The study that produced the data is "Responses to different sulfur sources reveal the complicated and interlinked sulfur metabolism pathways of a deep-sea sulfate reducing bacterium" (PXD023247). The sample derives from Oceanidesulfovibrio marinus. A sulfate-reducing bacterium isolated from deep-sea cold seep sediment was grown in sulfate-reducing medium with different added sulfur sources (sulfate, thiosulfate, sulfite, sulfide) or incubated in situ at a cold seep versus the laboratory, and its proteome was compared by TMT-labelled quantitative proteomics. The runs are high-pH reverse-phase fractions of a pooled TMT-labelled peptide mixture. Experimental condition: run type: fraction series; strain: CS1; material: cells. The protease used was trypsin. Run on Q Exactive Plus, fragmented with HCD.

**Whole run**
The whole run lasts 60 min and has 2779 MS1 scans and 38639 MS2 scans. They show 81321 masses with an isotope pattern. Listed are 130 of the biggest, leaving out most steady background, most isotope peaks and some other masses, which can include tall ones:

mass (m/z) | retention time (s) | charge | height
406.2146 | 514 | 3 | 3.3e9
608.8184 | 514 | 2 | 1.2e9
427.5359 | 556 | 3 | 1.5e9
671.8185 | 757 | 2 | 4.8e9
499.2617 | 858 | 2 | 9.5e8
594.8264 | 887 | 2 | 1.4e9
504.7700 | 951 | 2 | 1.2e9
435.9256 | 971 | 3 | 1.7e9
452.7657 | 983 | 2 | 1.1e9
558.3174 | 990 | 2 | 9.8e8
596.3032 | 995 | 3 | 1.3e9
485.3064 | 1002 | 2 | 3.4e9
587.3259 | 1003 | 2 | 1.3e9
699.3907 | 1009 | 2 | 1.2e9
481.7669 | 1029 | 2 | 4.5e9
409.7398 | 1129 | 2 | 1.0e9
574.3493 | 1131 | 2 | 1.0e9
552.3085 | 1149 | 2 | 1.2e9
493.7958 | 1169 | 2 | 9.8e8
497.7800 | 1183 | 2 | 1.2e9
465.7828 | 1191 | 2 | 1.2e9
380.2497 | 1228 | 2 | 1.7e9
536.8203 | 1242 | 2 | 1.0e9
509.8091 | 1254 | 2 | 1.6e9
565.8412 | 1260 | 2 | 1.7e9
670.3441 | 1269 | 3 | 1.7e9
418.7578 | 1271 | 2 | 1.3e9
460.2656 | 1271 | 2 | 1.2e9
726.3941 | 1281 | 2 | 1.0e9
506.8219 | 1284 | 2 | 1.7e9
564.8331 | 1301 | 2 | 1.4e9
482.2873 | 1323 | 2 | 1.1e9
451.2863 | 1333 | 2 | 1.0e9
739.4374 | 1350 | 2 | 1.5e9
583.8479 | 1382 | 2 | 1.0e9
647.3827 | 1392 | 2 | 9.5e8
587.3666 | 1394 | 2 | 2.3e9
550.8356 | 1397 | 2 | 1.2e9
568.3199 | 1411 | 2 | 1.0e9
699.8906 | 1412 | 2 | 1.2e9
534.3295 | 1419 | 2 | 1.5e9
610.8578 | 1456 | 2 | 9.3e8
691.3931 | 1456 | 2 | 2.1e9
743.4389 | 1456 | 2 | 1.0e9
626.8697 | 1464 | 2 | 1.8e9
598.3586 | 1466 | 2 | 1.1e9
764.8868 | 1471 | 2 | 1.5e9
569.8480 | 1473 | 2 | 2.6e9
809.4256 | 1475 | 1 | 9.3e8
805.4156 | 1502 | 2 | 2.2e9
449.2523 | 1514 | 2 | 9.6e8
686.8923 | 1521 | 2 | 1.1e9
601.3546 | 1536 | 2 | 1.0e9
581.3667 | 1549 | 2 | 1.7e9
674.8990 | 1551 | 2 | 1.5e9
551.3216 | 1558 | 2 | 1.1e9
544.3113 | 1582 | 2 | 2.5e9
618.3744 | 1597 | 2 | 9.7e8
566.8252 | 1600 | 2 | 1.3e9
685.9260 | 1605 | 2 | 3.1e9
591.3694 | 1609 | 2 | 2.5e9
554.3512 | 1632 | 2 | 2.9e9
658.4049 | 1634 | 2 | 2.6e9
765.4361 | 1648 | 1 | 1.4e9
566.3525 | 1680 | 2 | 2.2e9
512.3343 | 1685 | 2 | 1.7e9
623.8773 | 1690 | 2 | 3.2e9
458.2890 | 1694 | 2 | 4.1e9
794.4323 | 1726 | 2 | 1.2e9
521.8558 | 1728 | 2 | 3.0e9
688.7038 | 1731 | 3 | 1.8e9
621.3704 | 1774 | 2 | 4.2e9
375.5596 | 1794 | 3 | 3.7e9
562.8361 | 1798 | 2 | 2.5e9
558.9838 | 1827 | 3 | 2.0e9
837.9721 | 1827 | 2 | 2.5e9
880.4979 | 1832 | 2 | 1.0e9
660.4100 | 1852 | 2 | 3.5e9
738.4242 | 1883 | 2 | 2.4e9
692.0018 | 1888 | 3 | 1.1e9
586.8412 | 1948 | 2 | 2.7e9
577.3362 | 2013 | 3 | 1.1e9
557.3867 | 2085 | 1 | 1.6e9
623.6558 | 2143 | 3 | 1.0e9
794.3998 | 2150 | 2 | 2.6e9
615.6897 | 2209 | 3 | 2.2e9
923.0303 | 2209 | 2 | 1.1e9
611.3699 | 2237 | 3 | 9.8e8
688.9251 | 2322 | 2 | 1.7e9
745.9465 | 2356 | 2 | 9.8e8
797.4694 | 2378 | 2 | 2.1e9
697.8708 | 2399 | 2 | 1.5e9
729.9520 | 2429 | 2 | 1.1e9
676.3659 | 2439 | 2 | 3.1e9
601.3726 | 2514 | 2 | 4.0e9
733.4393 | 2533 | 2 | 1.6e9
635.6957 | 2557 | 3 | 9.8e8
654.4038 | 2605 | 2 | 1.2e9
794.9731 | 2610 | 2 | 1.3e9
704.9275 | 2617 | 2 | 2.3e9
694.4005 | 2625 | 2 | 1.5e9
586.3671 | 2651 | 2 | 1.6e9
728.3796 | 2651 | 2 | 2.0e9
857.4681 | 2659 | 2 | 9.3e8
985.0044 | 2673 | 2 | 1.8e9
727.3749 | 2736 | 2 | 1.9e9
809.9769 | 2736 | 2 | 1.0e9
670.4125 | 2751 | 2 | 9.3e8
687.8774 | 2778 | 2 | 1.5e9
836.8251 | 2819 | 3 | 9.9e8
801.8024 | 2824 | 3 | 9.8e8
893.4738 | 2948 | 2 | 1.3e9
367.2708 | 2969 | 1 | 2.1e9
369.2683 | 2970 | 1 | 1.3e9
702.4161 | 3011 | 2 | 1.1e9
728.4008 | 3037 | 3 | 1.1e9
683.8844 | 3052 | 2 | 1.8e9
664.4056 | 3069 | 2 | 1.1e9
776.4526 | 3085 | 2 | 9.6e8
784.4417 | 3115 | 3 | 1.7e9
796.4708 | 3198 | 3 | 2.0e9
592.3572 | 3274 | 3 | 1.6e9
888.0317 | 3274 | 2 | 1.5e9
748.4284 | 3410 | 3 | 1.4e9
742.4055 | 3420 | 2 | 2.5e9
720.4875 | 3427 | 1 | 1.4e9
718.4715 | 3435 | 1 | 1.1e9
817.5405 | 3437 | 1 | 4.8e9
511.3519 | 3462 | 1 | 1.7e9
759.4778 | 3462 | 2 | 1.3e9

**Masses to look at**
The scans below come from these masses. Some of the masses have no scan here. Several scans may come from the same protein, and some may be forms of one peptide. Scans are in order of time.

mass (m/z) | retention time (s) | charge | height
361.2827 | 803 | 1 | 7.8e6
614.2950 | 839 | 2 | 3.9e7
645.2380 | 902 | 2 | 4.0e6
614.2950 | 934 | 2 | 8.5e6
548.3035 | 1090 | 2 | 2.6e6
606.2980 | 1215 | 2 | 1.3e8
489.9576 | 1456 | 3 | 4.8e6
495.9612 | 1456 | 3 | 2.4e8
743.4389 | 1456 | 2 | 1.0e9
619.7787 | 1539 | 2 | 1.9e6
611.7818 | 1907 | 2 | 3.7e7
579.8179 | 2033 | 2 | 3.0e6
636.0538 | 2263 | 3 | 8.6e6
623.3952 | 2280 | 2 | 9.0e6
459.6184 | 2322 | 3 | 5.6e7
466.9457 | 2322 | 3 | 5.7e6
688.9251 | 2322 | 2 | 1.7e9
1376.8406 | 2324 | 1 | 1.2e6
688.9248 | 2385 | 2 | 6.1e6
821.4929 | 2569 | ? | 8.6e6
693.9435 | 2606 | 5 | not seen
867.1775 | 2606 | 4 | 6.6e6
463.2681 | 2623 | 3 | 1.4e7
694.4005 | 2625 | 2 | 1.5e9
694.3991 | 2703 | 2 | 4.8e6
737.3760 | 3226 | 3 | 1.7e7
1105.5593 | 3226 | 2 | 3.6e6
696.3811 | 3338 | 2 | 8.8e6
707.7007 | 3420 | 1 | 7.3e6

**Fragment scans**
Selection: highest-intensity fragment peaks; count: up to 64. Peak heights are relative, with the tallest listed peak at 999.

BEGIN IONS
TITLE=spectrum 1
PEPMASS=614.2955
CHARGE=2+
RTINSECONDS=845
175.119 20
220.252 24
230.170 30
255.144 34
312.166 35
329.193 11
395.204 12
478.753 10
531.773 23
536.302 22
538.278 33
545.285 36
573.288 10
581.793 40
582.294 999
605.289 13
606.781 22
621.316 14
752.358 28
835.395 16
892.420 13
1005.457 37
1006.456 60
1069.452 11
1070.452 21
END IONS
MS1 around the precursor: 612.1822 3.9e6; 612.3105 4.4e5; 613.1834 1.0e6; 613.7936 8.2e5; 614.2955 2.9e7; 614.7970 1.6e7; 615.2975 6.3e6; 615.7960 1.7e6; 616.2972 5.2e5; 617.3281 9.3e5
Assignments: y1 at 175.119; cleaved tag at 230.170; y2-NH3 at 255.144; y3-NH3 at 312.166; y3 at 329.193; precursor-CH4SO²⁺ at 582.294; precursor-H2O²⁺ at 605.289; b5 at 621.316; b6 at 752.358; b7-CH4SO at 835.395; b8-CH4SO at 892.420
Best match: [TMT6plex]-GGGYGMM[Oxidation]GPR [strong]
Protein: Periplasmic heavy metal sensor (E8L03_14765, A0ABX6NHL0)

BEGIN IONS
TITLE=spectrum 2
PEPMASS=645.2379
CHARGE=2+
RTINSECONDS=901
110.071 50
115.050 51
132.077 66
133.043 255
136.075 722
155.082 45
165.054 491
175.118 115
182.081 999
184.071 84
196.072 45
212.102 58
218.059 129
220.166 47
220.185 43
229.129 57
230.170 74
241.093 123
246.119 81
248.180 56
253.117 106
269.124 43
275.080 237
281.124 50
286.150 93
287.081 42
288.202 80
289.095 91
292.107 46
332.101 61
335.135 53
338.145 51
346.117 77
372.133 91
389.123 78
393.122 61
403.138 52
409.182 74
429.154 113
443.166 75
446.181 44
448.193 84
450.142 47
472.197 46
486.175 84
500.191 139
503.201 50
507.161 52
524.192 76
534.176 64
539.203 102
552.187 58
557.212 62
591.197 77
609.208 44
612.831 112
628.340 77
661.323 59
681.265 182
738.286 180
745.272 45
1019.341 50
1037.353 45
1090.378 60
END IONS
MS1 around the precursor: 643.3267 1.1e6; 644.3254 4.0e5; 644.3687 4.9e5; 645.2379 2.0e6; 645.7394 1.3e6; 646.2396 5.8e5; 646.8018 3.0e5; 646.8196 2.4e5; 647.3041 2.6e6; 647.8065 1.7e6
Assignments: b2 at 115.050; Imm-C(cam) at 133.043; Imm-Y at 136.075; internal GP at 155.082; y1 at 182.081; internal GPG at 212.102; internal GC[Carbamidomethyl] at 218.059; y2 at 253.117; internal GPGG at 269.124; b3 at 275.080; internal C[Carbamidomethyl]GA at 289.095; b4 at 332.101; internal GGYG at 335.135; internal GC[Carbamidomethyl]GA at 346.117; internal PGGC[Carbamidomethyl] at 372.133; b5 at 389.123; internal PGGC[Carbamidomethyl]G at 429.154; internal PGGC[Carbamidomethyl]GA at 500.191; a6 at 524.192; b6-H2O at 534.176; b6 at 552.187; b7-H2O at 591.197; b7 at 609.208; y7 at 681.265; y8 at 738.286; b9-H2O at 745.272; b12-H2O at 1019.341; b12 at 1037.353; b13-H2O at 1090.378
Best match: GGC[Carbamidomethyl]GGYGPGGC[Carbamidomethyl]GAY [very strong]
Protein: Periplasmic heavy metal sensor (E8L03_14765, A0ABX6NHL0)

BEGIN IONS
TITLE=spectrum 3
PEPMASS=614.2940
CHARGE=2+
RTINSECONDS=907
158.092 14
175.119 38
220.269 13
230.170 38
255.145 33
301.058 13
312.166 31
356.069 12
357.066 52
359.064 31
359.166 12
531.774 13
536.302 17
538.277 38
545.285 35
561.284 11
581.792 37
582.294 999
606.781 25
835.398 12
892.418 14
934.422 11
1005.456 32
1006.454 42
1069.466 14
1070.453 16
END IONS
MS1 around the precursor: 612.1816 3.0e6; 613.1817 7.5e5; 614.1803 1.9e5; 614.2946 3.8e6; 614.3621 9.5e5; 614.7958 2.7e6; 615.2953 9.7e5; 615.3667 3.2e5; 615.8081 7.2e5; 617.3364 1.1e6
Assignments: y1-NH3 at 158.092; y1 at 175.119; cleaved tag at 230.170; y2-NH3 at 255.145; y3-NH3 at 312.166; precursor-CH4SO²⁺ at 582.294; b7-CH4SO at 835.398; b8-CH4SO at 892.418
Best match: [TMT6plex]-GGGYGM[Oxidation]MGPR [very weak]; alternatively [TMT6plex]-GGGYGMM[Oxidation]GPR [very weak]
Protein: Periplasmic heavy metal sensor (E8L03_14765, A0ABX6NHL0), if the peptide is right

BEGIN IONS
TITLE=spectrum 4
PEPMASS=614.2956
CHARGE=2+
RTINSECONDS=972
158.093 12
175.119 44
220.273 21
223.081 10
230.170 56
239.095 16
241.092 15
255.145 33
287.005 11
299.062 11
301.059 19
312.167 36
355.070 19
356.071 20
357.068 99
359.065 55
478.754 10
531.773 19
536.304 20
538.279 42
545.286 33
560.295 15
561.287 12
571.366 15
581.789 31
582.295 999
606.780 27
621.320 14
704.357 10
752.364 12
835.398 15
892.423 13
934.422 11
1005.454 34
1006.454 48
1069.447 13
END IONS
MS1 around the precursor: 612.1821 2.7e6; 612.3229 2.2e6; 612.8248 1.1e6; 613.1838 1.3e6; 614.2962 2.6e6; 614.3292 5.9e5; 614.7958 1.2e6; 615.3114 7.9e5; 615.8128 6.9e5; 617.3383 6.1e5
The same precursor as scan 1, but 2 min later. The peaks in common include scan 1's b5, b6 and y1.
Assignments: y1-NH3 at 158.093; y1 at 175.119; cleaved tag at 230.170; y2-NH3 at 255.145; y3-NH3 at 312.167; precursor-CH4SO²⁺ at 582.295; b5 at 621.320; b6 at 752.364; b7-CH4SO at 835.398; b8-CH4SO at 892.423
Best match: [TMT6plex]-GGGYGMM[Oxidation]GPR [moderate]; alternatively [TMT6plex]-GGGYGM[Oxidation]MGPR [very weak]
Protein: Periplasmic heavy metal sensor (E8L03_14765, A0ABX6NHL0)

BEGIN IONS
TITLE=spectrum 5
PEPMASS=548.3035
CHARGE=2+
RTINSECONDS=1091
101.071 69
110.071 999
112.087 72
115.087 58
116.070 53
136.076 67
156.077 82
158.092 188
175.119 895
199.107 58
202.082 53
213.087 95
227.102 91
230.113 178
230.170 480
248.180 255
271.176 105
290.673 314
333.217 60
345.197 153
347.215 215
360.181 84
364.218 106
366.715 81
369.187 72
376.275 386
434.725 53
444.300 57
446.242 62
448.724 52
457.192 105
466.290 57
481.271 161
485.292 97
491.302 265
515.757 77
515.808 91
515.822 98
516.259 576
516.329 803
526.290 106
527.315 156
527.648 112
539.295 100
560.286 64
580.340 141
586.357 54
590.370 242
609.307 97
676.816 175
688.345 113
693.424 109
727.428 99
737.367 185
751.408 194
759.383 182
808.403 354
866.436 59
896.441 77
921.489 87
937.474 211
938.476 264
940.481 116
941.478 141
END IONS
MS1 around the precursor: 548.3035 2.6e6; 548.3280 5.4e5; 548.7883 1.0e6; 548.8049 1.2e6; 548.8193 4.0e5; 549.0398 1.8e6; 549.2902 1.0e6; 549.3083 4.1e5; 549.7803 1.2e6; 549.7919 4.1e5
Assignments: Imm-Q at 101.071; Imm-R-NH3 at 112.087; Imm-Y at 136.076; y1-NH3 at 158.092; y1 at 175.119; cleaved tag at 230.170; y2-NH3 at 271.176; b1 at 345.197; precursor-H2O²⁺ at 539.295; b3 at 609.307; b4 at 737.367; y6 at 751.408; b5 at 808.403; b6 at 921.489
Best match: [TMT6plex]-DYTQAIR [very strong]
Protein: Tetratricopeptide repeat protein (E8L03_18145, A0ABX6NKH8)
Apparently also in the isolation window: [TMT6plex]-SENQAHPETEIHVDK[TMT6plex]/4 at m/z 548.79, with y1 at 376.275; b2 at 446.242; y2 at 491.302; b3 at 560.286; y3 at 590.370; b4 at 688.345; y4 at 727.428; b5 at 759.383; b6 at 896.441

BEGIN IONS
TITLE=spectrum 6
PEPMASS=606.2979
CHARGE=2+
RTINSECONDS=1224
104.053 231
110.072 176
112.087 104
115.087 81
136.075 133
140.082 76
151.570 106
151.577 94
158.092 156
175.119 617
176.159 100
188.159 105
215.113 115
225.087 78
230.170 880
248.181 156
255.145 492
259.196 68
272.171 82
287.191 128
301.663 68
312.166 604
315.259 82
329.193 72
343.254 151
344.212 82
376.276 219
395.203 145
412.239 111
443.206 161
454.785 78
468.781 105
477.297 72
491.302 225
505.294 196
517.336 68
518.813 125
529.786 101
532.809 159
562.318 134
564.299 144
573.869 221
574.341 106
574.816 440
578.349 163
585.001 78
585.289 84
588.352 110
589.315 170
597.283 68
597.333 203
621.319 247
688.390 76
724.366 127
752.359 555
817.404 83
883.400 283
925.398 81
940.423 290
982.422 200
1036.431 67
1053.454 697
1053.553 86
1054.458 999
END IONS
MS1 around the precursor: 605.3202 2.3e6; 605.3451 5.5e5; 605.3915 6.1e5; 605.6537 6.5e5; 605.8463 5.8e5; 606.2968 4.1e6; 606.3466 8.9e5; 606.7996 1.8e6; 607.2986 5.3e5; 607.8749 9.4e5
Compared with scan 1, the neutral mass is about 16.00 Da lighter. Shared peaks include scan 1's b5, b6, y1 and y3.
Assignments: Imm-M at 104.053; Imm-R-NH3 at 112.087; Imm-Y at 136.075; y1-NH3 at 158.092; y1 at 175.119; cleaved tag at 230.170; y2-NH3 at 255.145; a1 at 259.196; y2 at 272.171; b1 at 287.191; y3-NH3 at 312.166; y3 at 329.193; b2 at 344.212; y4-NH3 at 443.206; b4 at 564.299; b5 at 621.319; a6 at 724.366; b6 at 752.359; b7 at 883.400; y9 at 925.398; b8 at 940.423
Best match: [TMT6plex]-GGGYGMMGPR [very strong]
Protein: Periplasmic heavy metal sensor (E8L03_14765, A0ABX6NHL0)

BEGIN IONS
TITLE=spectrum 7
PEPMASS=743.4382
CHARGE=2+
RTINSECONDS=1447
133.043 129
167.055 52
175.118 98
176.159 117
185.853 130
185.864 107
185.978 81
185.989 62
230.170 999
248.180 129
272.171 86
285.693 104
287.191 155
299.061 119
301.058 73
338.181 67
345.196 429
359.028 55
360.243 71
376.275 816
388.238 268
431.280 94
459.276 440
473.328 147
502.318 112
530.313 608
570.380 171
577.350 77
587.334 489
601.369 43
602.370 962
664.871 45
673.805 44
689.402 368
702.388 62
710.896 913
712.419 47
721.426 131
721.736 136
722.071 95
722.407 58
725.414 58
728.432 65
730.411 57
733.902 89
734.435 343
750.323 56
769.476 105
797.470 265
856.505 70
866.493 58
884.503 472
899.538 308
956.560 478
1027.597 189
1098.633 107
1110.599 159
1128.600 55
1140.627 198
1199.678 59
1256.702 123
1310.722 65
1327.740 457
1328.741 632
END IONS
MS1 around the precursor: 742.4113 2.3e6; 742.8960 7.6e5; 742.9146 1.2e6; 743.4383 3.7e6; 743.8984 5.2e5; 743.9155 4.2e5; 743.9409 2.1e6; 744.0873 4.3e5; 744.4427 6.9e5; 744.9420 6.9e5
Assignments: cleaved tag at 230.170; b1 at 287.191; a2 at 360.243; y1 at 376.275; b2 at 388.238; a3 at 431.280; b3 at 459.276; a4 at 502.318; b4 at 530.313; b5 at 587.334; y3 at 602.370; y4 at 689.402; precursor-H2O²⁺ at 734.435; a7 at 769.476; b7 at 797.470; a8 at 856.505; b8-H2O at 866.493; b8 at 884.503; y6 at 899.538; y7 at 956.560; y8 at 1027.597; y9 at 1098.633; b10 at 1110.599; y10 at 1199.678
Best match: [TMT6plex]-GTAAGPLSPEK[TMT6plex] [very strong]
Protein: Periplasmic heavy metal sensor (E8L03_14765, A0ABX6NHL0)

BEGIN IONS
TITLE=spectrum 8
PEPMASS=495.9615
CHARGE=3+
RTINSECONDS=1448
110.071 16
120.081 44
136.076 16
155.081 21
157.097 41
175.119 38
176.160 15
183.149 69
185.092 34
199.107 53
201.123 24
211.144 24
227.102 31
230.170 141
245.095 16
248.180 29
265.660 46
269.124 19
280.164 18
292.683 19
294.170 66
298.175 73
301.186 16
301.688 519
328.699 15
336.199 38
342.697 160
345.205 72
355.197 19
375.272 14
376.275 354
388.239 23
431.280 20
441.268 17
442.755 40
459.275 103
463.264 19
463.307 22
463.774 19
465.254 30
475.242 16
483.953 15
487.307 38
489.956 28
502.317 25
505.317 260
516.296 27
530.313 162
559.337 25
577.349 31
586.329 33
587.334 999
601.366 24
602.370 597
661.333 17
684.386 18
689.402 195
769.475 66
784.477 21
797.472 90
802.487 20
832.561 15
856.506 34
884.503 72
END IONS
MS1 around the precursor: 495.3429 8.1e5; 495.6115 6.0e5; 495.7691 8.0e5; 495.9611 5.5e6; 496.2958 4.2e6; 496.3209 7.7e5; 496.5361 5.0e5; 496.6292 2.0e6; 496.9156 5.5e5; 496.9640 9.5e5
Same neutral mass as scan 7, at another charge and at about the same time. Shared peaks include that scan's b3, b4, b5, b7, b8, y1, y3 and y4.
Assignments: internal GP at 155.081; internal SP-CO at 157.097; internal PL-CO at 183.149; internal SP at 185.092; internal PE-CO at 199.107; internal LS at 201.123; internal PL at 211.144; internal PE at 227.102; cleaved tag at 230.170; internal PLS-H2O at 280.164; y3-H2O²⁺ at 292.683; internal PLS at 298.175; y3²⁺ at 301.688; y4-H2O²⁺ at 336.199; y4²⁺ at 345.205; internal GPLS at 355.197; y1 at 376.275; b2 at 388.239; a3 at 431.280; b3-H2O at 441.268; b3 at 459.275; y2-H2O at 487.307; precursor-H2O³⁺ at 489.956; a4 at 502.317; y2 at 505.317; b4 at 530.313; a5 at 559.337; b5 at 587.334; y3 at 602.370; b6 at 684.386; y4 at 689.402; a7 at 769.475; y5-H2O at 784.477; b7 at 797.472; y5 at 802.487; a8 at 856.506; b8 at 884.503
Best match: [TMT6plex]-GTAAGPLSPEK[TMT6plex] [very strong]
Protein: Periplasmic heavy metal sensor (E8L03_14765, A0ABX6NHL0)

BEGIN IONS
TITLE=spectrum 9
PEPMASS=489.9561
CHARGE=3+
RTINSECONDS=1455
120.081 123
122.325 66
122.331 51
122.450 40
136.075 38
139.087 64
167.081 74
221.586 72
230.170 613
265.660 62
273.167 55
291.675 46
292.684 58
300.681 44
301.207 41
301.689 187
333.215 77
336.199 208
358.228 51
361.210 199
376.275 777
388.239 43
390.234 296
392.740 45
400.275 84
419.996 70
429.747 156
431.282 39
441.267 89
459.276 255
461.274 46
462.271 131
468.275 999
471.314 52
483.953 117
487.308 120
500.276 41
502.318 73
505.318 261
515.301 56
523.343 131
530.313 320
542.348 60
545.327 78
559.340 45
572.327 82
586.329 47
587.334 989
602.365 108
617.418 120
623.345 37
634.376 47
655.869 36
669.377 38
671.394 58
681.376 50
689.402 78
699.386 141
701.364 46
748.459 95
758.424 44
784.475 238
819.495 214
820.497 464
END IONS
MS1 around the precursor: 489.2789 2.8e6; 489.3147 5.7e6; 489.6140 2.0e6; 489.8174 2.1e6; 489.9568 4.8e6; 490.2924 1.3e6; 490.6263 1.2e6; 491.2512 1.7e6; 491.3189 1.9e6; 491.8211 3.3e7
Compared with scan 7, the neutral mass is about 18.02 Da lighter. The peaks in common include that scan's b2, b3, b4, b5, y1 and y3. Shifted by that mass: scan 7's y4 to 671.394.
Assignments: internal S[Dehydrated]P-CO at 139.087; internal S[Dehydrated]P at 167.081; cleaved tag at 230.170; y3-H2O²⁺ at 292.684; y3²⁺ at 301.689; y4²⁺ at 336.199; y1 at 376.275; b2 at 388.239; y5²⁺ at 392.740; a3 at 431.282; y6²⁺ at 441.267; b3 at 459.276; precursor-H2O³⁺ at 483.953; y2-H2O at 487.308; a4 at 502.318; y2 at 505.318; b4 at 530.313; a5 at 559.340; b5 at 587.334; y3 at 602.365; y4 at 671.394; y5 at 784.475
Best match: [TMT6plex]-GTAAGPLS[Dehydrated]PEK[TMT6plex] [moderate]
Protein: Periplasmic heavy metal sensor (E8L03_14765, A0ABX6NHL0), if the peptide is right

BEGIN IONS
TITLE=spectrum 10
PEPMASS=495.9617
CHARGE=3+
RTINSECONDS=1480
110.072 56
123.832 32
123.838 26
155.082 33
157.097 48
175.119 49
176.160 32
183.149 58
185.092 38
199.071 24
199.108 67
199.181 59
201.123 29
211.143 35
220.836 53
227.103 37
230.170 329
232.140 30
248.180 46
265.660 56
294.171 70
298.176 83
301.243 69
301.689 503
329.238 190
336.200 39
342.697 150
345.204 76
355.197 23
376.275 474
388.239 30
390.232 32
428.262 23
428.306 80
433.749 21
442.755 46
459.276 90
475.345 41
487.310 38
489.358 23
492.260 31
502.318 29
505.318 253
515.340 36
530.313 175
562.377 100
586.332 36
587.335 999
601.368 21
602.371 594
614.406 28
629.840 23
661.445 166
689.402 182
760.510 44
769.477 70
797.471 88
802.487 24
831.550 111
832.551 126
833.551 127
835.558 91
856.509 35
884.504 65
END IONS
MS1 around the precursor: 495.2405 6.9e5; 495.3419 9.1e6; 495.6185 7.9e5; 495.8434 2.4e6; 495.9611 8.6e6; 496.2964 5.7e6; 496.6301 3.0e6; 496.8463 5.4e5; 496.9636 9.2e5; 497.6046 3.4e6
Same precursor as scan 8. Shared peaks include scan 8's b8, y1, y2, y3, y3²⁺, y4, y4²⁺ and y5.
Assignments: internal GP at 155.082; internal SP-CO at 157.097; internal PL-CO at 183.149; internal SP at 185.092; internal PE-CO at 199.108; internal LS at 201.123; internal PL at 211.143; internal PE at 227.103; cleaved tag at 230.170; internal PLS at 298.176; y3²⁺ at 301.689; y4-H2O²⁺ at 336.200; y4²⁺ at 345.204; internal GPLS at 355.197; y1 at 376.275; b2 at 388.239; b3 at 459.276; y2-H2O at 487.310; a4 at 502.318; y2 at 505.318; b4 at 530.313; b5 at 587.335; y3 at 602.371; y4 at 689.402; a7 at 769.477; b7 at 797.471; y5 at 802.487; a8 at 856.509; b8 at 884.504
Best match: [TMT6plex]-GTAAGPLSPEK[TMT6plex] [very strong]
Protein: Periplasmic heavy metal sensor (E8L03_14765, A0ABX6NHL0)

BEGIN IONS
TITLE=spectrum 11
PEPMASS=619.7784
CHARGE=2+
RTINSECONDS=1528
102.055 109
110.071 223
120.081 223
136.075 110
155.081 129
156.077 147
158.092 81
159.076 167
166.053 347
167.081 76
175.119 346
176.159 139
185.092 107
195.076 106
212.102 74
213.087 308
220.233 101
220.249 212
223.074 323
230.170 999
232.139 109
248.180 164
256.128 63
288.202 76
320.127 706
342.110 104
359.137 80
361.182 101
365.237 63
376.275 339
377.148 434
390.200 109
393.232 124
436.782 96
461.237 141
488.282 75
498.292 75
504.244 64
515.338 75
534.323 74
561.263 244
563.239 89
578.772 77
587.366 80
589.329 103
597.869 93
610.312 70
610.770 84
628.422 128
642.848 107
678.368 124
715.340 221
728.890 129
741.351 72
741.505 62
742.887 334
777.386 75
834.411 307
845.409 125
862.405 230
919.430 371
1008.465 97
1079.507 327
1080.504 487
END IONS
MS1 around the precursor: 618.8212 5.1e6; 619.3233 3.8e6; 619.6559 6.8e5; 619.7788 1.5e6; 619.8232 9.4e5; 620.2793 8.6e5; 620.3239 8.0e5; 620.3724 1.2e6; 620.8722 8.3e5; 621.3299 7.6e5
Assignments: y1-CH4SO at 102.055; Imm-F at 120.081; y2-CH4SO at 159.076; y1 at 166.053; internal GGP at 212.102; y2 at 223.074; cleaved tag at 230.170; y3-CH4SO at 256.128; y3 at 320.127; y4-H2O at 359.137; y4 at 377.148; b3 at 504.244; b4 at 561.263; precursor-H2O²⁺ at 610.770; b6 at 715.340; a7 at 834.411; b7 at 862.405; b8 at 919.430
Best match: [TMT6plex]-GC[Carbamidomethyl]GGPGFGPGM[Oxidation] [very strong]
Protein: Periplasmic heavy metal sensor (E8L03_14765, A0ABX6NHL0)

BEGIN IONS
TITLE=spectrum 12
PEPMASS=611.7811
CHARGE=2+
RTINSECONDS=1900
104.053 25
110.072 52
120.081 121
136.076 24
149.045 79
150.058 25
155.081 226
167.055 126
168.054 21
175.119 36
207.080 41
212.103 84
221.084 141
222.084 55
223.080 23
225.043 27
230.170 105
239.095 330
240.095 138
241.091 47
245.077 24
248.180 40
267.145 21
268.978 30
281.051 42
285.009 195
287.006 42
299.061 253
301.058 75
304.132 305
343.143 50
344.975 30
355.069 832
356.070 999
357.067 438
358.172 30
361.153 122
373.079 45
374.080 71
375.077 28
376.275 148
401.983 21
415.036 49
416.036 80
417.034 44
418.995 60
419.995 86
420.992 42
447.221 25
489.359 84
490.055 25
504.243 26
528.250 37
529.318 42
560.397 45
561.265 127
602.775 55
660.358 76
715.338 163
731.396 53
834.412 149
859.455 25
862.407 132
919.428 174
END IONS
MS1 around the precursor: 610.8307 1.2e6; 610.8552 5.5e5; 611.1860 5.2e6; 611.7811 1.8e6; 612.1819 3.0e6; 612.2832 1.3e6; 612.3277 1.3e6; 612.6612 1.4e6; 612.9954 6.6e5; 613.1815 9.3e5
Compared with scan 11, the neutral mass is about 15.99 Da lighter. Shared peaks include that scan's b3, b4, b6, b7 and b8. Shifted by that mass: that scan's y1 to 150.058, y2 to 207.080, y3 to 304.132, y4 to 361.153.
Assignments: Imm-M at 104.053; Imm-F at 120.081; y1 at 150.058; y2 at 207.080; cleaved tag at 230.170; y3 at 304.132; y4-H2O at 343.143; y4 at 361.153; b2 at 447.221; b3 at 504.243; b4 at 561.265; precursor-H2O²⁺ at 602.775; b6 at 715.338; a7 at 834.412; b7 at 862.407; b8 at 919.428
Best match: [TMT6plex]-GC[Carbamidomethyl]GGPGFGPGM [very strong]
Protein: Periplasmic heavy metal sensor (E8L03_14765, A0ABX6NHL0)

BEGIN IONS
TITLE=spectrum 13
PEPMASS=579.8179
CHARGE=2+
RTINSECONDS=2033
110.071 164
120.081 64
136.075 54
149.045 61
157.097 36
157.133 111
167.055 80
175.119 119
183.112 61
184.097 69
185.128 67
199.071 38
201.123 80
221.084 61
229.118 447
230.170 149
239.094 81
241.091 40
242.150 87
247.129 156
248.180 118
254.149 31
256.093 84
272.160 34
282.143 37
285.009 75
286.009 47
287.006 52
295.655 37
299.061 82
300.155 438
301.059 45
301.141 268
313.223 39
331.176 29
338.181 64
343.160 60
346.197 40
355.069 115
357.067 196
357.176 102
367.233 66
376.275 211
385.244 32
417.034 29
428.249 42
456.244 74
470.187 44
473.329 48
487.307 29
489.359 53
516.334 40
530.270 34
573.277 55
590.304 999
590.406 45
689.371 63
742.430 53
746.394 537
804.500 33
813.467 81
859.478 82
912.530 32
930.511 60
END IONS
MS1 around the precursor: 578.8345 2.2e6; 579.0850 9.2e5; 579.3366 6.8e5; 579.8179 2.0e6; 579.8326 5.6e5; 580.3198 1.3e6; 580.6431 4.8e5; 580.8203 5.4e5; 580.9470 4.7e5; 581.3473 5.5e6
Assignments: Imm-F at 120.081; internal GV at 157.097; internal AI-CO at 157.133; y1 at 175.119; internal AI at 185.128; a2 at 201.123; b2 at 229.118; internal AIG at 242.150; internal GVP at 254.149; a3 at 272.160; b3-H2O at 282.143; y6²⁺ at 295.655; b3 at 300.155; internal DAIG at 357.176; internal IGVP at 367.233; y6-NH3 at 573.277; y6 at 590.304; y7 at 689.371; y8 at 746.394; y9 at 859.478; y10 at 930.511
Best match: LDAIGVPGGFGR [very strong]
Protein: Periplasmic heavy metal sensor (E8L03_14765, A0ABX6NHL0)

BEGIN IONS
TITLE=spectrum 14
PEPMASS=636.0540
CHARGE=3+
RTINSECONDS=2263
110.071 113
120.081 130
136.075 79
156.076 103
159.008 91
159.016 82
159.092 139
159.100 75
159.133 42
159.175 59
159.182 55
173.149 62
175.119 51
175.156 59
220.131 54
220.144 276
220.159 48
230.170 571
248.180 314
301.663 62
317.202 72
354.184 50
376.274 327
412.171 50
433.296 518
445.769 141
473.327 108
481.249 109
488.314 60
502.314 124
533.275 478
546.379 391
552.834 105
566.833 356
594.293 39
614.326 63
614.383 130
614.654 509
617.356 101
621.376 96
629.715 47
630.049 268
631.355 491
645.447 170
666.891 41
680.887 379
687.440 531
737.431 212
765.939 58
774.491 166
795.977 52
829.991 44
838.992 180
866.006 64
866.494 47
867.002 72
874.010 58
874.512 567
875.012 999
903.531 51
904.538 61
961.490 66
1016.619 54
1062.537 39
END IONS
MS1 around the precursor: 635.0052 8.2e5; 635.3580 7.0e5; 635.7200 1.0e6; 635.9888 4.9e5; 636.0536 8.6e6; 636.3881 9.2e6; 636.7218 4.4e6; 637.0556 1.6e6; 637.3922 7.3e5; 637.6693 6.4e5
Assignments: cleaved tag at 230.170; b1 at 317.202; y1 at 376.274; y2 at 433.296; b4²⁺ at 445.769; b5²⁺ at 502.314; b3 at 533.275; y3 at 546.379; b6²⁺ at 566.833; precursor-H2O³⁺ at 630.049; b7²⁺ at 631.355; y4 at 645.447; b8²⁺ at 680.887; y8²⁺ at 687.440; b9²⁺ at 737.431; b10²⁺ at 765.939; y5 at 774.491; y6 at 903.531; y7 at 1016.619
Best match: [TMT6plex]-STDK[TMT6plex]LEEVIGK[TMT6plex] [very strong]
Protein: Tetratricopeptide repeat protein (E8L03_18145, A0ABX6NKH8)

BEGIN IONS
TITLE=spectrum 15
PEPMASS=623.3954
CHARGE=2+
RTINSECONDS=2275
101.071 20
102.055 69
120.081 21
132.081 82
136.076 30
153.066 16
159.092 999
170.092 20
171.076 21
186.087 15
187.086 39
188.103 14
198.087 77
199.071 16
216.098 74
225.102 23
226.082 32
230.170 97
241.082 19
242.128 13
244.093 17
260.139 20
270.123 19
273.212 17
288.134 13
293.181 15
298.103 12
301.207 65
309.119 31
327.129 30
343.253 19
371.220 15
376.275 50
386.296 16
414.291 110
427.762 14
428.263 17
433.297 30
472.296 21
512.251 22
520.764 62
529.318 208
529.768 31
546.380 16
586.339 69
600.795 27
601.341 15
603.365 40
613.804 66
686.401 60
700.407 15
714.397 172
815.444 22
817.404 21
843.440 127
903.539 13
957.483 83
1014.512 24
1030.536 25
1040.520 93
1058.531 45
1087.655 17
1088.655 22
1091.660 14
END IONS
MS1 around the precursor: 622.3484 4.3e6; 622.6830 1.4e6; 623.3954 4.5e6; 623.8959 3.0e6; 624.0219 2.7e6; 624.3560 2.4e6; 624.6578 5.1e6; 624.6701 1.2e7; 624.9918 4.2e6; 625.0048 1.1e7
Relative to scan 14, the neutral mass is about 660.36 Da lighter. Recurring here: that scan's y1, y2, y3 and y6.
Assignments: Imm-E at 102.055; cleaved tag at 230.170; b1 at 343.253; y1 at 376.275; y2 at 433.297; b2 at 472.296; y3 at 546.380; b3 at 601.341; b4 at 700.407; y6 at 903.539
Best match: [TMT6plex]-LEEVIGK[TMT6plex] [strong]
Protein: Tetratricopeptide repeat protein (E8L03_18145, A0ABX6NKH8)

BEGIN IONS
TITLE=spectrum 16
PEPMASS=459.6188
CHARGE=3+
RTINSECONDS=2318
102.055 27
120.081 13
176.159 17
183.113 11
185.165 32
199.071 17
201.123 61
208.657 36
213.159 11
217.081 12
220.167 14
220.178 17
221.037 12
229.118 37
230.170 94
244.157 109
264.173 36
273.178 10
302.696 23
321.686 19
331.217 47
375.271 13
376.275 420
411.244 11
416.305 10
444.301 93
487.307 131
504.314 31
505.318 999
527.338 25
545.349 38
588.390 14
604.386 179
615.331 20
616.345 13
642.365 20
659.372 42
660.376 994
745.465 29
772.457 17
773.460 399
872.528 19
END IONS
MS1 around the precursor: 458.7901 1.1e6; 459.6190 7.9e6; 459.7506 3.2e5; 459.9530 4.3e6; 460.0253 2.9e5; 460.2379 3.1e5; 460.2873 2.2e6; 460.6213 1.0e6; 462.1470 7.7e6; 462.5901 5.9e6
Assignments: Imm-E at 102.055; internal LV-CO at 185.165; internal TD-H2O at 199.071; internal DL-CO at 201.123; internal LV at 213.159; internal TD at 217.081; internal DL at 229.118; cleaved tag at 230.170; y2-H2O²⁺ at 244.157; y3²⁺ at 302.696; b1 at 331.217; y1 at 376.275; a2 at 416.305; b2 at 444.301; y2-H2O at 487.307; y2 at 505.318; b3-H2O at 527.338; b3 at 545.349; y3 at 604.386; b4-H2O at 642.365; b4 at 660.376; a5 at 745.465; b5 at 773.460; b6 at 872.528
Best match: [TMT6plex]-TITDLVEK[TMT6plex] [very strong]
Protein: Periplasmic heavy metal sensor (E8L03_14765, A0ABX6NHL0)

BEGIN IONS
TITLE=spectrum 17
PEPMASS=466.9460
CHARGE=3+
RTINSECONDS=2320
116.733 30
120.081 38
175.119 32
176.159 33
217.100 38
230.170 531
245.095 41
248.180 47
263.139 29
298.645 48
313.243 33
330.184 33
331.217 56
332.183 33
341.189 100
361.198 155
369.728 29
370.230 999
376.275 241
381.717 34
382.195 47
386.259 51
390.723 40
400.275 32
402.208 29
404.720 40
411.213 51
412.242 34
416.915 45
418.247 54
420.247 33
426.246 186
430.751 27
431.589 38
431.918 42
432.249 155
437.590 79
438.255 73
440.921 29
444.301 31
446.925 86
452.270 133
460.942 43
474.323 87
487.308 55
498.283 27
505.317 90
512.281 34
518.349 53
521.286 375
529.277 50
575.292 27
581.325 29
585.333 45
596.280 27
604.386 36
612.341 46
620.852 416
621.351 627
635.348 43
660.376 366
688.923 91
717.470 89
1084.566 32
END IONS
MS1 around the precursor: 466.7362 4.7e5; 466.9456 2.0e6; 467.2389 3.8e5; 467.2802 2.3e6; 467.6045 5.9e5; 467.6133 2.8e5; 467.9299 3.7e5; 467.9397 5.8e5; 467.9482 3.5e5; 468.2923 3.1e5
Assignments: nothing assigned
Best match: no peptide assigned

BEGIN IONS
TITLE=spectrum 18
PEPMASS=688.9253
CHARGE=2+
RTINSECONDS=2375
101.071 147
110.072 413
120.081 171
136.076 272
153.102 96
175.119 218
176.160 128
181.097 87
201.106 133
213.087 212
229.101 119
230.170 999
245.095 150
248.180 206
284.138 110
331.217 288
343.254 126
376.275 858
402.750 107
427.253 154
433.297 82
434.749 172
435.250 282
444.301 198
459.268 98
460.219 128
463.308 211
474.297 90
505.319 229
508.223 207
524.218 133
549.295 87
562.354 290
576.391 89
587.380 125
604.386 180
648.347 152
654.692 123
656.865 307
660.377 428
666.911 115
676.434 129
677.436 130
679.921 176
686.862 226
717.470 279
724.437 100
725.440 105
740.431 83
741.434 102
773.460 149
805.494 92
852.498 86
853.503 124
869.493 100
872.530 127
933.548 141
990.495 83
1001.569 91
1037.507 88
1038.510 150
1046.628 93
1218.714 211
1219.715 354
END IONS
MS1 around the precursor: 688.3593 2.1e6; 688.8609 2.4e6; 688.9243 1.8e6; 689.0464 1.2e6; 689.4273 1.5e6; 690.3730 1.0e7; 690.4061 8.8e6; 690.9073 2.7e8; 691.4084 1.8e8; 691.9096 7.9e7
The same neutral mass as scan 16, in a different charge state. The peaks in common include scan 16's b1, b2, b4, b5, b6, y1, y2 and y3.
Assignments: cleaved tag at 230.170; b1 at 331.217; y1 at 376.275; b2 at 444.301; y2 at 505.319; y3 at 604.386; b4 at 660.377; precursor-H2O²⁺ at 679.921; y4 at 717.470; b5 at 773.460; b6 at 872.530; y6 at 933.548; b7 at 1001.569; y7 at 1046.628
Best match: [TMT6plex]-TITDLVEK[TMT6plex] [very strong]
Protein: Periplasmic heavy metal sensor (E8L03_14765, A0ABX6NHL0)

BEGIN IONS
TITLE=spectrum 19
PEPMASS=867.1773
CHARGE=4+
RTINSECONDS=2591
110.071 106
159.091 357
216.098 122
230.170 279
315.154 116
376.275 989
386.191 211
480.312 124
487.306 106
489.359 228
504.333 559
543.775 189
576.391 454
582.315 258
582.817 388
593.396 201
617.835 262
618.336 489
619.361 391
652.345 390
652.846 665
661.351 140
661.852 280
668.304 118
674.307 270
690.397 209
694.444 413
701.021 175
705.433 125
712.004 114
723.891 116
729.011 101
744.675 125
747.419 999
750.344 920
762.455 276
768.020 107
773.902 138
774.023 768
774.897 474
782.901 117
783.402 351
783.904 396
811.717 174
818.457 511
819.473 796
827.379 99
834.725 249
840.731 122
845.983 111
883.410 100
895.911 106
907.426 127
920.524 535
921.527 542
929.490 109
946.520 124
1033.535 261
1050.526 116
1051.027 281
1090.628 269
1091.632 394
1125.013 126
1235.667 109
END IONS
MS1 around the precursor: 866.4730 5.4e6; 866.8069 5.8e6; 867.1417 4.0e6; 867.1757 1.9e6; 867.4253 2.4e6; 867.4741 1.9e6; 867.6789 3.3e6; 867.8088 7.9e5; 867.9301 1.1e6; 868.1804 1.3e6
Assignments: Imm-H at 110.071; Imm-W at 159.091; internal SQ at 216.098; cleaved tag at 230.170; y1 at 376.275; y2-NH3 at 487.306; y2 at 504.333; b7²⁺ at 543.775; y3 at 619.361; b14³⁺ at 674.307; y4 at 690.397; b15³⁺ at 712.004; y5 at 747.419; b16³⁺ at 750.344; b17³⁺ at 774.023; b18³⁺ at 811.717; y6 at 818.457; b11²⁺ at 827.379; b19³⁺ at 840.731; b20³⁺ at 883.410; b12²⁺ at 895.911; y7-NH3 at 929.490; y7 at 946.520; b16²⁺ at 1125.013
Best match: [TMT6plex]-MEPLRDDM[Oxidation]WAYHTELDALSQAGADQK[TMT6plex] [strong]; alternatively [TMT6plex]-M[Oxidation]EPLRDDMWAYHTELDALSQAGADQK[TMT6plex] [very weak]
Protein: Periplasmic heavy metal sensor (E8L03_14765, A0ABX6NHL0)
Apparently also in the isolation window: [TMT6plex]-LHITPDEQASWGLTGGESLK[TMT6plex]/3 at m/z 866.47, with b2 at 480.312; y2 at 489.359; y3 at 576.391; b3 at 593.396; b4 at 694.444; y4 at 705.433; y5 at 762.455; y6 at 819.473; y7 at 920.524; y9 at 1090.628

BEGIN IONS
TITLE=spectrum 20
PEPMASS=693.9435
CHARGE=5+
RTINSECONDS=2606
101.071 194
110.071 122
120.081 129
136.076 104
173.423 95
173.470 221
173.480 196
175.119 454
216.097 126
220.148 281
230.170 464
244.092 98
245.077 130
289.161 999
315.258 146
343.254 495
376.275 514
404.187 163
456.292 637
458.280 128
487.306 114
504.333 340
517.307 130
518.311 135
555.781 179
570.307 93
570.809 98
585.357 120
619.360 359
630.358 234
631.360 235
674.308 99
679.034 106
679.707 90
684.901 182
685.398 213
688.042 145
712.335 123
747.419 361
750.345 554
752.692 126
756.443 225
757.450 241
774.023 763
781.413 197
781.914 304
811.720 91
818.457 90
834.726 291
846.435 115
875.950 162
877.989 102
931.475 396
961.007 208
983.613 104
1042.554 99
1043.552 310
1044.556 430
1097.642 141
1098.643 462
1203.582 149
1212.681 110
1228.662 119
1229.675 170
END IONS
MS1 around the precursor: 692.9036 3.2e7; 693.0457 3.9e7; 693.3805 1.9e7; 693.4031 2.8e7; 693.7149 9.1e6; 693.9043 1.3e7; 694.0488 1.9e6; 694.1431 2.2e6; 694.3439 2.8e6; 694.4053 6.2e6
Same neutral mass as scan 19, in a different charge state and at about the same time. A modification may sit on another residue here, which would move the fragments between the two sites. Shared peaks include scan 19's b16³⁺, b17³⁺, b18³⁺, y1, y2, y3, y5 and y6.
Assignments: Imm-Q at 101.071; Imm-H at 110.071; Imm-Y at 136.076; cleaved tag at 230.170; internal GAD at 244.092; y1 at 376.275; y2-NH3 at 487.306; y2 at 504.333; y3 at 619.360; b14³⁺ at 674.308; y5 at 747.419; b16³⁺ at 750.345; b17³⁺ at 774.023; b18³⁺ at 811.720; y6 at 818.457
Best match: [TMT6plex]-M[Oxidation]EPLRDDMWAYHTELDALSQAGADQK[TMT6plex] [weak]; alternatively [TMT6plex]-MEPLRDDM[Oxidation]WAYHTELDALSQAGADQK[TMT6plex] [very weak]
Protein: Periplasmic heavy metal sensor (E8L03_14765, A0ABX6NHL0)
Apparently also in the isolation window: [TMT6plex]-GIQIDLLDGGR/2 at m/z 693.40, with y1 at 175.119; y3 at 289.161; y4 at 404.187; y6 at 630.358; b5 at 756.443; b8 at 1097.642

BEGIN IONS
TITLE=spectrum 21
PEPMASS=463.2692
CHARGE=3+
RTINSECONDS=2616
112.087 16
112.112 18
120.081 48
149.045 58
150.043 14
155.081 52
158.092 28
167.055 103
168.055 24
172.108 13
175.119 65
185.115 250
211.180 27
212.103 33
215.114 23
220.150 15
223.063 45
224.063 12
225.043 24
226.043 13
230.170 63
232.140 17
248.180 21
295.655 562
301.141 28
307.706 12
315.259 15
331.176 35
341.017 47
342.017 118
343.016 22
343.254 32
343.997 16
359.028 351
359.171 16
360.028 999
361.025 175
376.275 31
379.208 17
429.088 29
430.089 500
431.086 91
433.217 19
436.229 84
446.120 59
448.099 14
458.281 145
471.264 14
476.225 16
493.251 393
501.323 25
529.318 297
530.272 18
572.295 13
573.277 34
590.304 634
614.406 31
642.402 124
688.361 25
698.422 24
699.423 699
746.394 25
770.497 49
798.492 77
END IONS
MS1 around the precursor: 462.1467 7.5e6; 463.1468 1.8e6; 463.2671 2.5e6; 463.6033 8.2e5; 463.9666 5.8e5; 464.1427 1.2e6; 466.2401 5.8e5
Against scan 13, this peptide measures about 229.16 Da heavier. Recurring here: that scan's y1, y6, y6²⁺ and y8. Moved by the same mass: that scan's b2 to 458.281, b3 to 529.318.
Assignments: Imm-R-NH3 at 112.087; Imm-F at 120.081; internal PG at 155.081; y1-NH3 at 158.092; y1 at 175.119; internal PGG at 212.103; y2-NH3 at 215.114; cleaved tag at 230.170; y2 at 232.140; y6²⁺ at 295.655; a1 at 315.259; b1 at 343.254; internal PGGF at 359.171; y3 at 379.208; y4 at 436.229; b2 at 458.281; y5-NH3 at 476.225; y5 at 493.251; a3 at 501.323; b3 at 529.318; y6-NH3 at 573.277; y6 at 590.304; a4 at 614.406; b4 at 642.402; b5 at 699.423; y8 at 746.394; a6 at 770.497; b6 at 798.492
Best match: [TMT6plex]-LDAIGVPGGFGR [very strong]
Protein: Periplasmic heavy metal sensor (E8L03_14765, A0ABX6NHL0)

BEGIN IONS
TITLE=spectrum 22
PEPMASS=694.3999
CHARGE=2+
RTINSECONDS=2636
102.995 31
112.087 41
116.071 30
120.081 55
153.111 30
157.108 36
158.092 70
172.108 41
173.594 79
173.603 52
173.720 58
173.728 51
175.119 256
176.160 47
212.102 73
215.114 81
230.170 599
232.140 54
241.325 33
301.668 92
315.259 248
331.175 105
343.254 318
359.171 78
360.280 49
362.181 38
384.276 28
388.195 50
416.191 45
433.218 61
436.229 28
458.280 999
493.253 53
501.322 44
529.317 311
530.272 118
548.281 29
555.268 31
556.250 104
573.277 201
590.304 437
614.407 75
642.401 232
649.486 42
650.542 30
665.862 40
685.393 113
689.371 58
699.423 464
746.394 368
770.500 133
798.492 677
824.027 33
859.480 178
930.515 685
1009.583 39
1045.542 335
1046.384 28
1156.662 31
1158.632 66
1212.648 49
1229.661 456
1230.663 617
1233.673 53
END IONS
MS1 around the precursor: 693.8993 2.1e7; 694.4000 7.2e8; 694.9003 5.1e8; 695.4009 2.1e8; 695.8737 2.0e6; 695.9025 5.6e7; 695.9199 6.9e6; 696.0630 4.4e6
The same neutral mass as scan 21, in a different charge state and at about the same time. The peaks in common include scan 21's b5, b6, y1, y2, y4, y5, y6 and y8.
Assignments: Imm-R-NH3 at 112.087; Imm-F at 120.081; y1-H2O at 157.108; y1-NH3 at 158.092; y1 at 175.119; internal PGG at 212.102; y2-NH3 at 215.114; cleaved tag at 230.170; y2 at 232.140; a1 at 315.259; b1 at 343.254; internal PGGF at 359.171; y3-NH3 at 362.181; internal PGGFG at 416.191; y4 at 436.229; b2 at 458.280; y5 at 493.253; a3 at 501.322; b3 at 529.317; y6-NH3 at 573.277; y6 at 590.304; a4 at 614.407; b4 at 642.401; precursor-H2O²⁺ at 685.393; y7 at 689.371; b5 at 699.423; y8 at 746.394; a6 at 770.500; b6 at 798.492; y9 at 859.480; y10 at 930.515; b9 at 1009.583; y11 at 1045.542; b10 at 1156.662
Best match: [TMT6plex]-LDAIGVPGGFGR [very strong]
Protein: Periplasmic heavy metal sensor (E8L03_14765, A0ABX6NHL0)

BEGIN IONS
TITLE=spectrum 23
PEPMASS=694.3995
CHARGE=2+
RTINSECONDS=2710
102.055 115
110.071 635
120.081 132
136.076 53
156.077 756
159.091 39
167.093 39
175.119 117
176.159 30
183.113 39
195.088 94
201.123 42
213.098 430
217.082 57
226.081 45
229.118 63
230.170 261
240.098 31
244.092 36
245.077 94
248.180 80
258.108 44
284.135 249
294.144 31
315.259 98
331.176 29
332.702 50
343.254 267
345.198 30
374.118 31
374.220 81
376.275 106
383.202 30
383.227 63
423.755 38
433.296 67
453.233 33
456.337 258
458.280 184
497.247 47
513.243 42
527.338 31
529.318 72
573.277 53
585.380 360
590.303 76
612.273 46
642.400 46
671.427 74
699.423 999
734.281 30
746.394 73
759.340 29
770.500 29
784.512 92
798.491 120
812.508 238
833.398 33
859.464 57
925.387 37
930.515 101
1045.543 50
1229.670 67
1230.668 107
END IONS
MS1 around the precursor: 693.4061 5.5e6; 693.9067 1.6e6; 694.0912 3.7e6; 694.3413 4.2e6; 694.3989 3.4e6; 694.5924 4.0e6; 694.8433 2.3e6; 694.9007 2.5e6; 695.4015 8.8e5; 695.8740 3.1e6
Same precursor as scan 22. Recurring here: that scan's b4, b5, b6, y1, y6, y8, y10 and y11.
Assignments: Imm-F at 120.081; y1 at 175.119; cleaved tag at 230.170; a1 at 315.259; b1 at 343.254; b2 at 458.280; b3 at 529.318; y6-NH3 at 573.277; y6 at 590.303; b4 at 642.400; a5 at 671.427; b5 at 699.423; y8 at 746.394; a6 at 770.500; b6 at 798.491; y10 at 930.515; y11 at 1045.543
Best match: [TMT6plex]-LDAIGVPGGFGR [very strong]
Protein: Periplasmic heavy metal sensor (E8L03_14765, A0ABX6NHL0)

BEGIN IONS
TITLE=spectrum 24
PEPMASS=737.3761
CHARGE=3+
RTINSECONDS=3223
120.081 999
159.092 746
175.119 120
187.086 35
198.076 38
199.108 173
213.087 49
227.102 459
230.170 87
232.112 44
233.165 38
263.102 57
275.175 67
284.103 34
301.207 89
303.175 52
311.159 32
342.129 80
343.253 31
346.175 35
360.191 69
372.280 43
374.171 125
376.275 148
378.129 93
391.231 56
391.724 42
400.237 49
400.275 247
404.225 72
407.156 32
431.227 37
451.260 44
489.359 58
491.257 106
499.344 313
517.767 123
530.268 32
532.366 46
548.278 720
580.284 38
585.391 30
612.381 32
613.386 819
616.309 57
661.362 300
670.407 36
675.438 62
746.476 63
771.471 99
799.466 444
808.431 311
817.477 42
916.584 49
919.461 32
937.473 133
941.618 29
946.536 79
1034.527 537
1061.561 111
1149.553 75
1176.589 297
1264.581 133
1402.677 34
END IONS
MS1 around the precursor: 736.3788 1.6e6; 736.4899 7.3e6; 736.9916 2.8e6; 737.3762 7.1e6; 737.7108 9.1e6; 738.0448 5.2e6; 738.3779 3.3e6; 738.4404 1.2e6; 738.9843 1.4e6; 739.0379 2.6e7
Assignments: Imm-F at 120.081; Imm-W at 159.092; y1 at 175.119; internal PE-CO at 199.108; internal DP at 213.087; internal PE at 227.102; cleaved tag at 230.170; internal FD at 263.102; b1 at 301.207; y2 at 303.175; internal DPE at 342.129; a2 at 372.280; internal PEF at 374.171; internal FDD at 378.129; b2 at 400.275; y3 at 404.225; y4 at 491.257; b3 at 499.344; y9²⁺ at 517.767; y5-H2O at 530.268; y5 at 548.278; a4 at 585.391; b4 at 613.386; y6 at 661.362; a5 at 771.471; b5 at 799.466; y7 at 808.431; y8-H2O at 919.461; y8 at 937.473; b6 at 946.536; y9 at 1034.527; b7 at 1061.561; y10 at 1149.553; b8 at 1176.589; y11 at 1264.581; b10 at 1402.677
Best match: [TMT6plex]-AVVNWFDDPEFLGSTQR [very strong]
Protein: Tetratricopeptide repeat protein (E8L03_18145, A0ABX6NKH8)

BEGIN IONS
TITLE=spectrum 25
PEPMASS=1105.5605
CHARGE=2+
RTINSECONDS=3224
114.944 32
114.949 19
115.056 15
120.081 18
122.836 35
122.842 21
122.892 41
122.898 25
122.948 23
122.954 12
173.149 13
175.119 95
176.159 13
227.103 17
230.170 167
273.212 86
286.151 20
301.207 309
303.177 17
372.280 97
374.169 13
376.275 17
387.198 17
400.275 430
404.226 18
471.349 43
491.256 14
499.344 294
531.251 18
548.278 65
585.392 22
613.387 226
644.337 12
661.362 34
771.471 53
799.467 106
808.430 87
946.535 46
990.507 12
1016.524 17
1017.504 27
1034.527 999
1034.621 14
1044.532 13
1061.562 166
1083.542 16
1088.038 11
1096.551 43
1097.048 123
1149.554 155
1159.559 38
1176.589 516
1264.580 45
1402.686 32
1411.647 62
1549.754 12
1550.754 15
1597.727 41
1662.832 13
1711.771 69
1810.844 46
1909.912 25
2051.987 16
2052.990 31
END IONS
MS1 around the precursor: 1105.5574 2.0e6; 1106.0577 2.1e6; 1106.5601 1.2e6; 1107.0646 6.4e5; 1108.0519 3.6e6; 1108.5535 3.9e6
The same neutral mass as scan 24, at another charge and at about the same time. Shared peaks include that scan's y3, y4, y5, y6, y7, y9, y10 and y11.
Assignments: Imm-F at 120.081; y1 at 175.119; internal PE at 227.103; cleaved tag at 230.170; a1 at 273.212; y2-NH3 at 286.151; b1 at 301.207; y2 at 303.177; a2 at 372.280; internal PEF at 374.169; y3-NH3 at 387.198; b2 at 400.275; y3 at 404.226; a3 at 471.349; y4 at 491.256; b3 at 499.344; y5-NH3 at 531.251; y5 at 548.278; a4 at 585.392; b4 at 613.387; y6-NH3 at 644.337; y6 at 661.362; a5 at 771.471; b5 at 799.467; y7 at 808.430; b6 at 946.535; y9-H2O at 1016.524; y9-NH3 at 1017.504; y9 at 1034.527; b7-NH3 at 1044.532; b7 at 1061.562; precursor-H2O²⁺ at 1096.551; precursor-NH3²⁺ at 1097.048; y10 at 1149.554; b8-NH3 at 1159.559; b8 at 1176.589; y11 at 1264.580; b10 at 1402.686; y12 at 1411.647; b11 at 1549.754; b11+i at 1550.754; y13 at 1597.727; b12 at 1662.832; y14 at 1711.771; y15 at 1810.844; y16 at 1909.912
Best match: [TMT6plex]-AVVNWFDDPEFLGSTQR [very strong]
Protein: Tetratricopeptide repeat protein (E8L03_18145, A0ABX6NKH8)

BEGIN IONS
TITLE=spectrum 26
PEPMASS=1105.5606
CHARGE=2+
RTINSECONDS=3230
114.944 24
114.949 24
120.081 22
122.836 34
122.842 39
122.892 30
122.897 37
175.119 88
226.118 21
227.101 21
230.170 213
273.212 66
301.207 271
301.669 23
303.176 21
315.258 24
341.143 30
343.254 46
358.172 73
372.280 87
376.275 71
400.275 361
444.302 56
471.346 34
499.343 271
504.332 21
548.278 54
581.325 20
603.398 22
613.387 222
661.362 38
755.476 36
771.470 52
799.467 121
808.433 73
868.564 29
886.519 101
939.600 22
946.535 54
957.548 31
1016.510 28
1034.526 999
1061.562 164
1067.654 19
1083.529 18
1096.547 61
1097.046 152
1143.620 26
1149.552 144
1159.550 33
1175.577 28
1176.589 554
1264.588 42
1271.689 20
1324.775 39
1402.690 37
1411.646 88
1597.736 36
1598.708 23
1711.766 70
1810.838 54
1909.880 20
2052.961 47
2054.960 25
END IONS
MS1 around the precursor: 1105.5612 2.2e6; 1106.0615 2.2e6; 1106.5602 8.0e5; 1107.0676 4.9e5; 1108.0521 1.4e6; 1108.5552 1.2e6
The same neutral mass as scan 24, in a different charge state and at about the same time. Recurring here: scan 24's y1, y2, y5, y6, y7, y9, y10 and y11.
Assignments: Imm-F at 120.081; y1 at 175.119; internal PE at 227.101; cleaved tag at 230.170; a1 at 273.212; b1 at 301.207; y2 at 303.176; a2 at 372.280; b2 at 400.275; a3 at 471.346; b3 at 499.343; y5 at 548.278; b4 at 613.387; y6 at 661.362; a5 at 771.470; b5 at 799.467; y7 at 808.433; b6 at 946.535; y9-H2O at 1016.510; y9 at 1034.526; b7 at 1061.562; precursor-H2O²⁺ at 1096.547; precursor-NH3²⁺ at 1097.046; y10 at 1149.552; b8 at 1176.589; y11 at 1264.588; b10 at 1402.690; y12 at 1411.646; y13 at 1597.736; y14 at 1711.766; y15 at 1810.838
Best match: [TMT6plex]-AVVNWFDDPEFLGSTQR [very strong]
Protein: Tetratricopeptide repeat protein (E8L03_18145, A0ABX6NKH8)

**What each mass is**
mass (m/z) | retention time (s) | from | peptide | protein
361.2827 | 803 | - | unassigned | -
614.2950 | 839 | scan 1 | [TMT6plex]-GGGYGMM[Oxidation]GPR | Periplasmic heavy metal sensor (A0ABX6NHL0)
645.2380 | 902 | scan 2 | GGC[Carbamidomethyl]GGYGPGGC[Carbamidomethyl]GAY | Periplasmic heavy metal sensor (A0ABX6NHL0)
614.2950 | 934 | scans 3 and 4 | [TMT6plex]-GGGYGMM[Oxidation]GPR (site uncertain) | Periplasmic heavy metal sensor (A0ABX6NHL0)
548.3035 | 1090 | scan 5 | [TMT6plex]-DYTQAIR | Tetratricopeptide repeat protein (A0ABX6NKH8)
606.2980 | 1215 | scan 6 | [TMT6plex]-GGGYGMMGPR | Periplasmic heavy metal sensor (A0ABX6NHL0)
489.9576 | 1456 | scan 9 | [TMT6plex]-GTAAGPLS[Dehydrated]PEK[TMT6plex] (uncertain) | Periplasmic heavy metal sensor (A0ABX6NHL0), if the peptide is right
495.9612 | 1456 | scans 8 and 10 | [TMT6plex]-GTAAGPLSPEK[TMT6plex] | Periplasmic heavy metal sensor (A0ABX6NHL0)
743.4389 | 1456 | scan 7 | [TMT6plex]-GTAAGPLSPEK[TMT6plex] | Periplasmic heavy metal sensor (A0ABX6NHL0)
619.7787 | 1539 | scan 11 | [TMT6plex]-GC[Carbamidomethyl]GGPGFGPGM[Oxidation] | Periplasmic heavy metal sensor (A0ABX6NHL0)
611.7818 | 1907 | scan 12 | [TMT6plex]-GC[Carbamidomethyl]GGPGFGPGM | Periplasmic heavy metal sensor (A0ABX6NHL0)
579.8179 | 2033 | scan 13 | LDAIGVPGGFGR | Periplasmic heavy metal sensor (A0ABX6NHL0)
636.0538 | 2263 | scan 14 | [TMT6plex]-STDK[TMT6plex]LEEVIGK[TMT6plex] | Tetratricopeptide repeat protein (A0ABX6NKH8)
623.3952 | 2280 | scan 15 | [TMT6plex]-LEEVIGK[TMT6plex] | Tetratricopeptide repeat protein (A0ABX6NKH8)
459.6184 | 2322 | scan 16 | [TMT6plex]-TITDLVEK[TMT6plex] | Periplasmic heavy metal sensor (A0ABX6NHL0)
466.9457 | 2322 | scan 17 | unassigned | -
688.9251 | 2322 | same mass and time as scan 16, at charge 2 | [TMT6plex]-TITDLVEK[TMT6plex] | Periplasmic heavy metal sensor (A0ABX6NHL0)
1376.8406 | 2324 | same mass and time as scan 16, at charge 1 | [TMT6plex]-TITDLVEK[TMT6plex] | Periplasmic heavy metal sensor (A0ABX6NHL0)
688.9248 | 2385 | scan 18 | [TMT6plex]-TITDLVEK[TMT6plex] | Periplasmic heavy metal sensor (A0ABX6NHL0)
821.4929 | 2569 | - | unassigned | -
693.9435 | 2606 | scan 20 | [TMT6plex]-M[Oxidation]EPLRDDMWAYHTELDALSQAGADQK[TMT6plex] (site uncertain) | Periplasmic heavy metal sensor (A0ABX6NHL0)
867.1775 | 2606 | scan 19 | [TMT6plex]-MEPLRDDM[Oxidation]WAYHTELDALSQAGADQK[TMT6plex] (site uncertain) | Periplasmic heavy metal sensor (A0ABX6NHL0)
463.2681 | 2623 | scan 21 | [TMT6plex]-LDAIGVPGGFGR | Periplasmic heavy metal sensor (A0ABX6NHL0)
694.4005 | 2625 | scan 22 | [TMT6plex]-LDAIGVPGGFGR | Periplasmic heavy metal sensor (A0ABX6NHL0)
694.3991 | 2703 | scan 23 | [TMT6plex]-LDAIGVPGGFGR | Periplasmic heavy metal sensor (A0ABX6NHL0)
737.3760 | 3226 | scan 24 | [TMT6plex]-AVVNWFDDPEFLGSTQR | Tetratricopeptide repeat protein (A0ABX6NKH8)
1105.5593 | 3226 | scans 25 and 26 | [TMT6plex]-AVVNWFDDPEFLGSTQR | Tetratricopeptide repeat protein (A0ABX6NKH8)
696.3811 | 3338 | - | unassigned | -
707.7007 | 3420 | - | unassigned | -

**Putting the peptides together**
- Scans 1, 2, 4, 6, 7, 8, 10, 11, 12, 13, 16, 18, 19, 20, 21, 22 and 23: 7 peptides of Periplasmic heavy metal sensor (E8L03_14765, A0ABX6NHL0). These scans cover residues 42-52, 67-100, 119-141 and 172-195 of its 195 residues. Scans 3 and 9 may belong here too.
- Scans 5, 14, 15, 24, 25 and 26: 4 peptides of Tetratricopeptide repeat protein (E8L03_18145, A0ABX6NKH8). These scans cover residues 121-131, 225-241 and 331-337 of its 512 residues.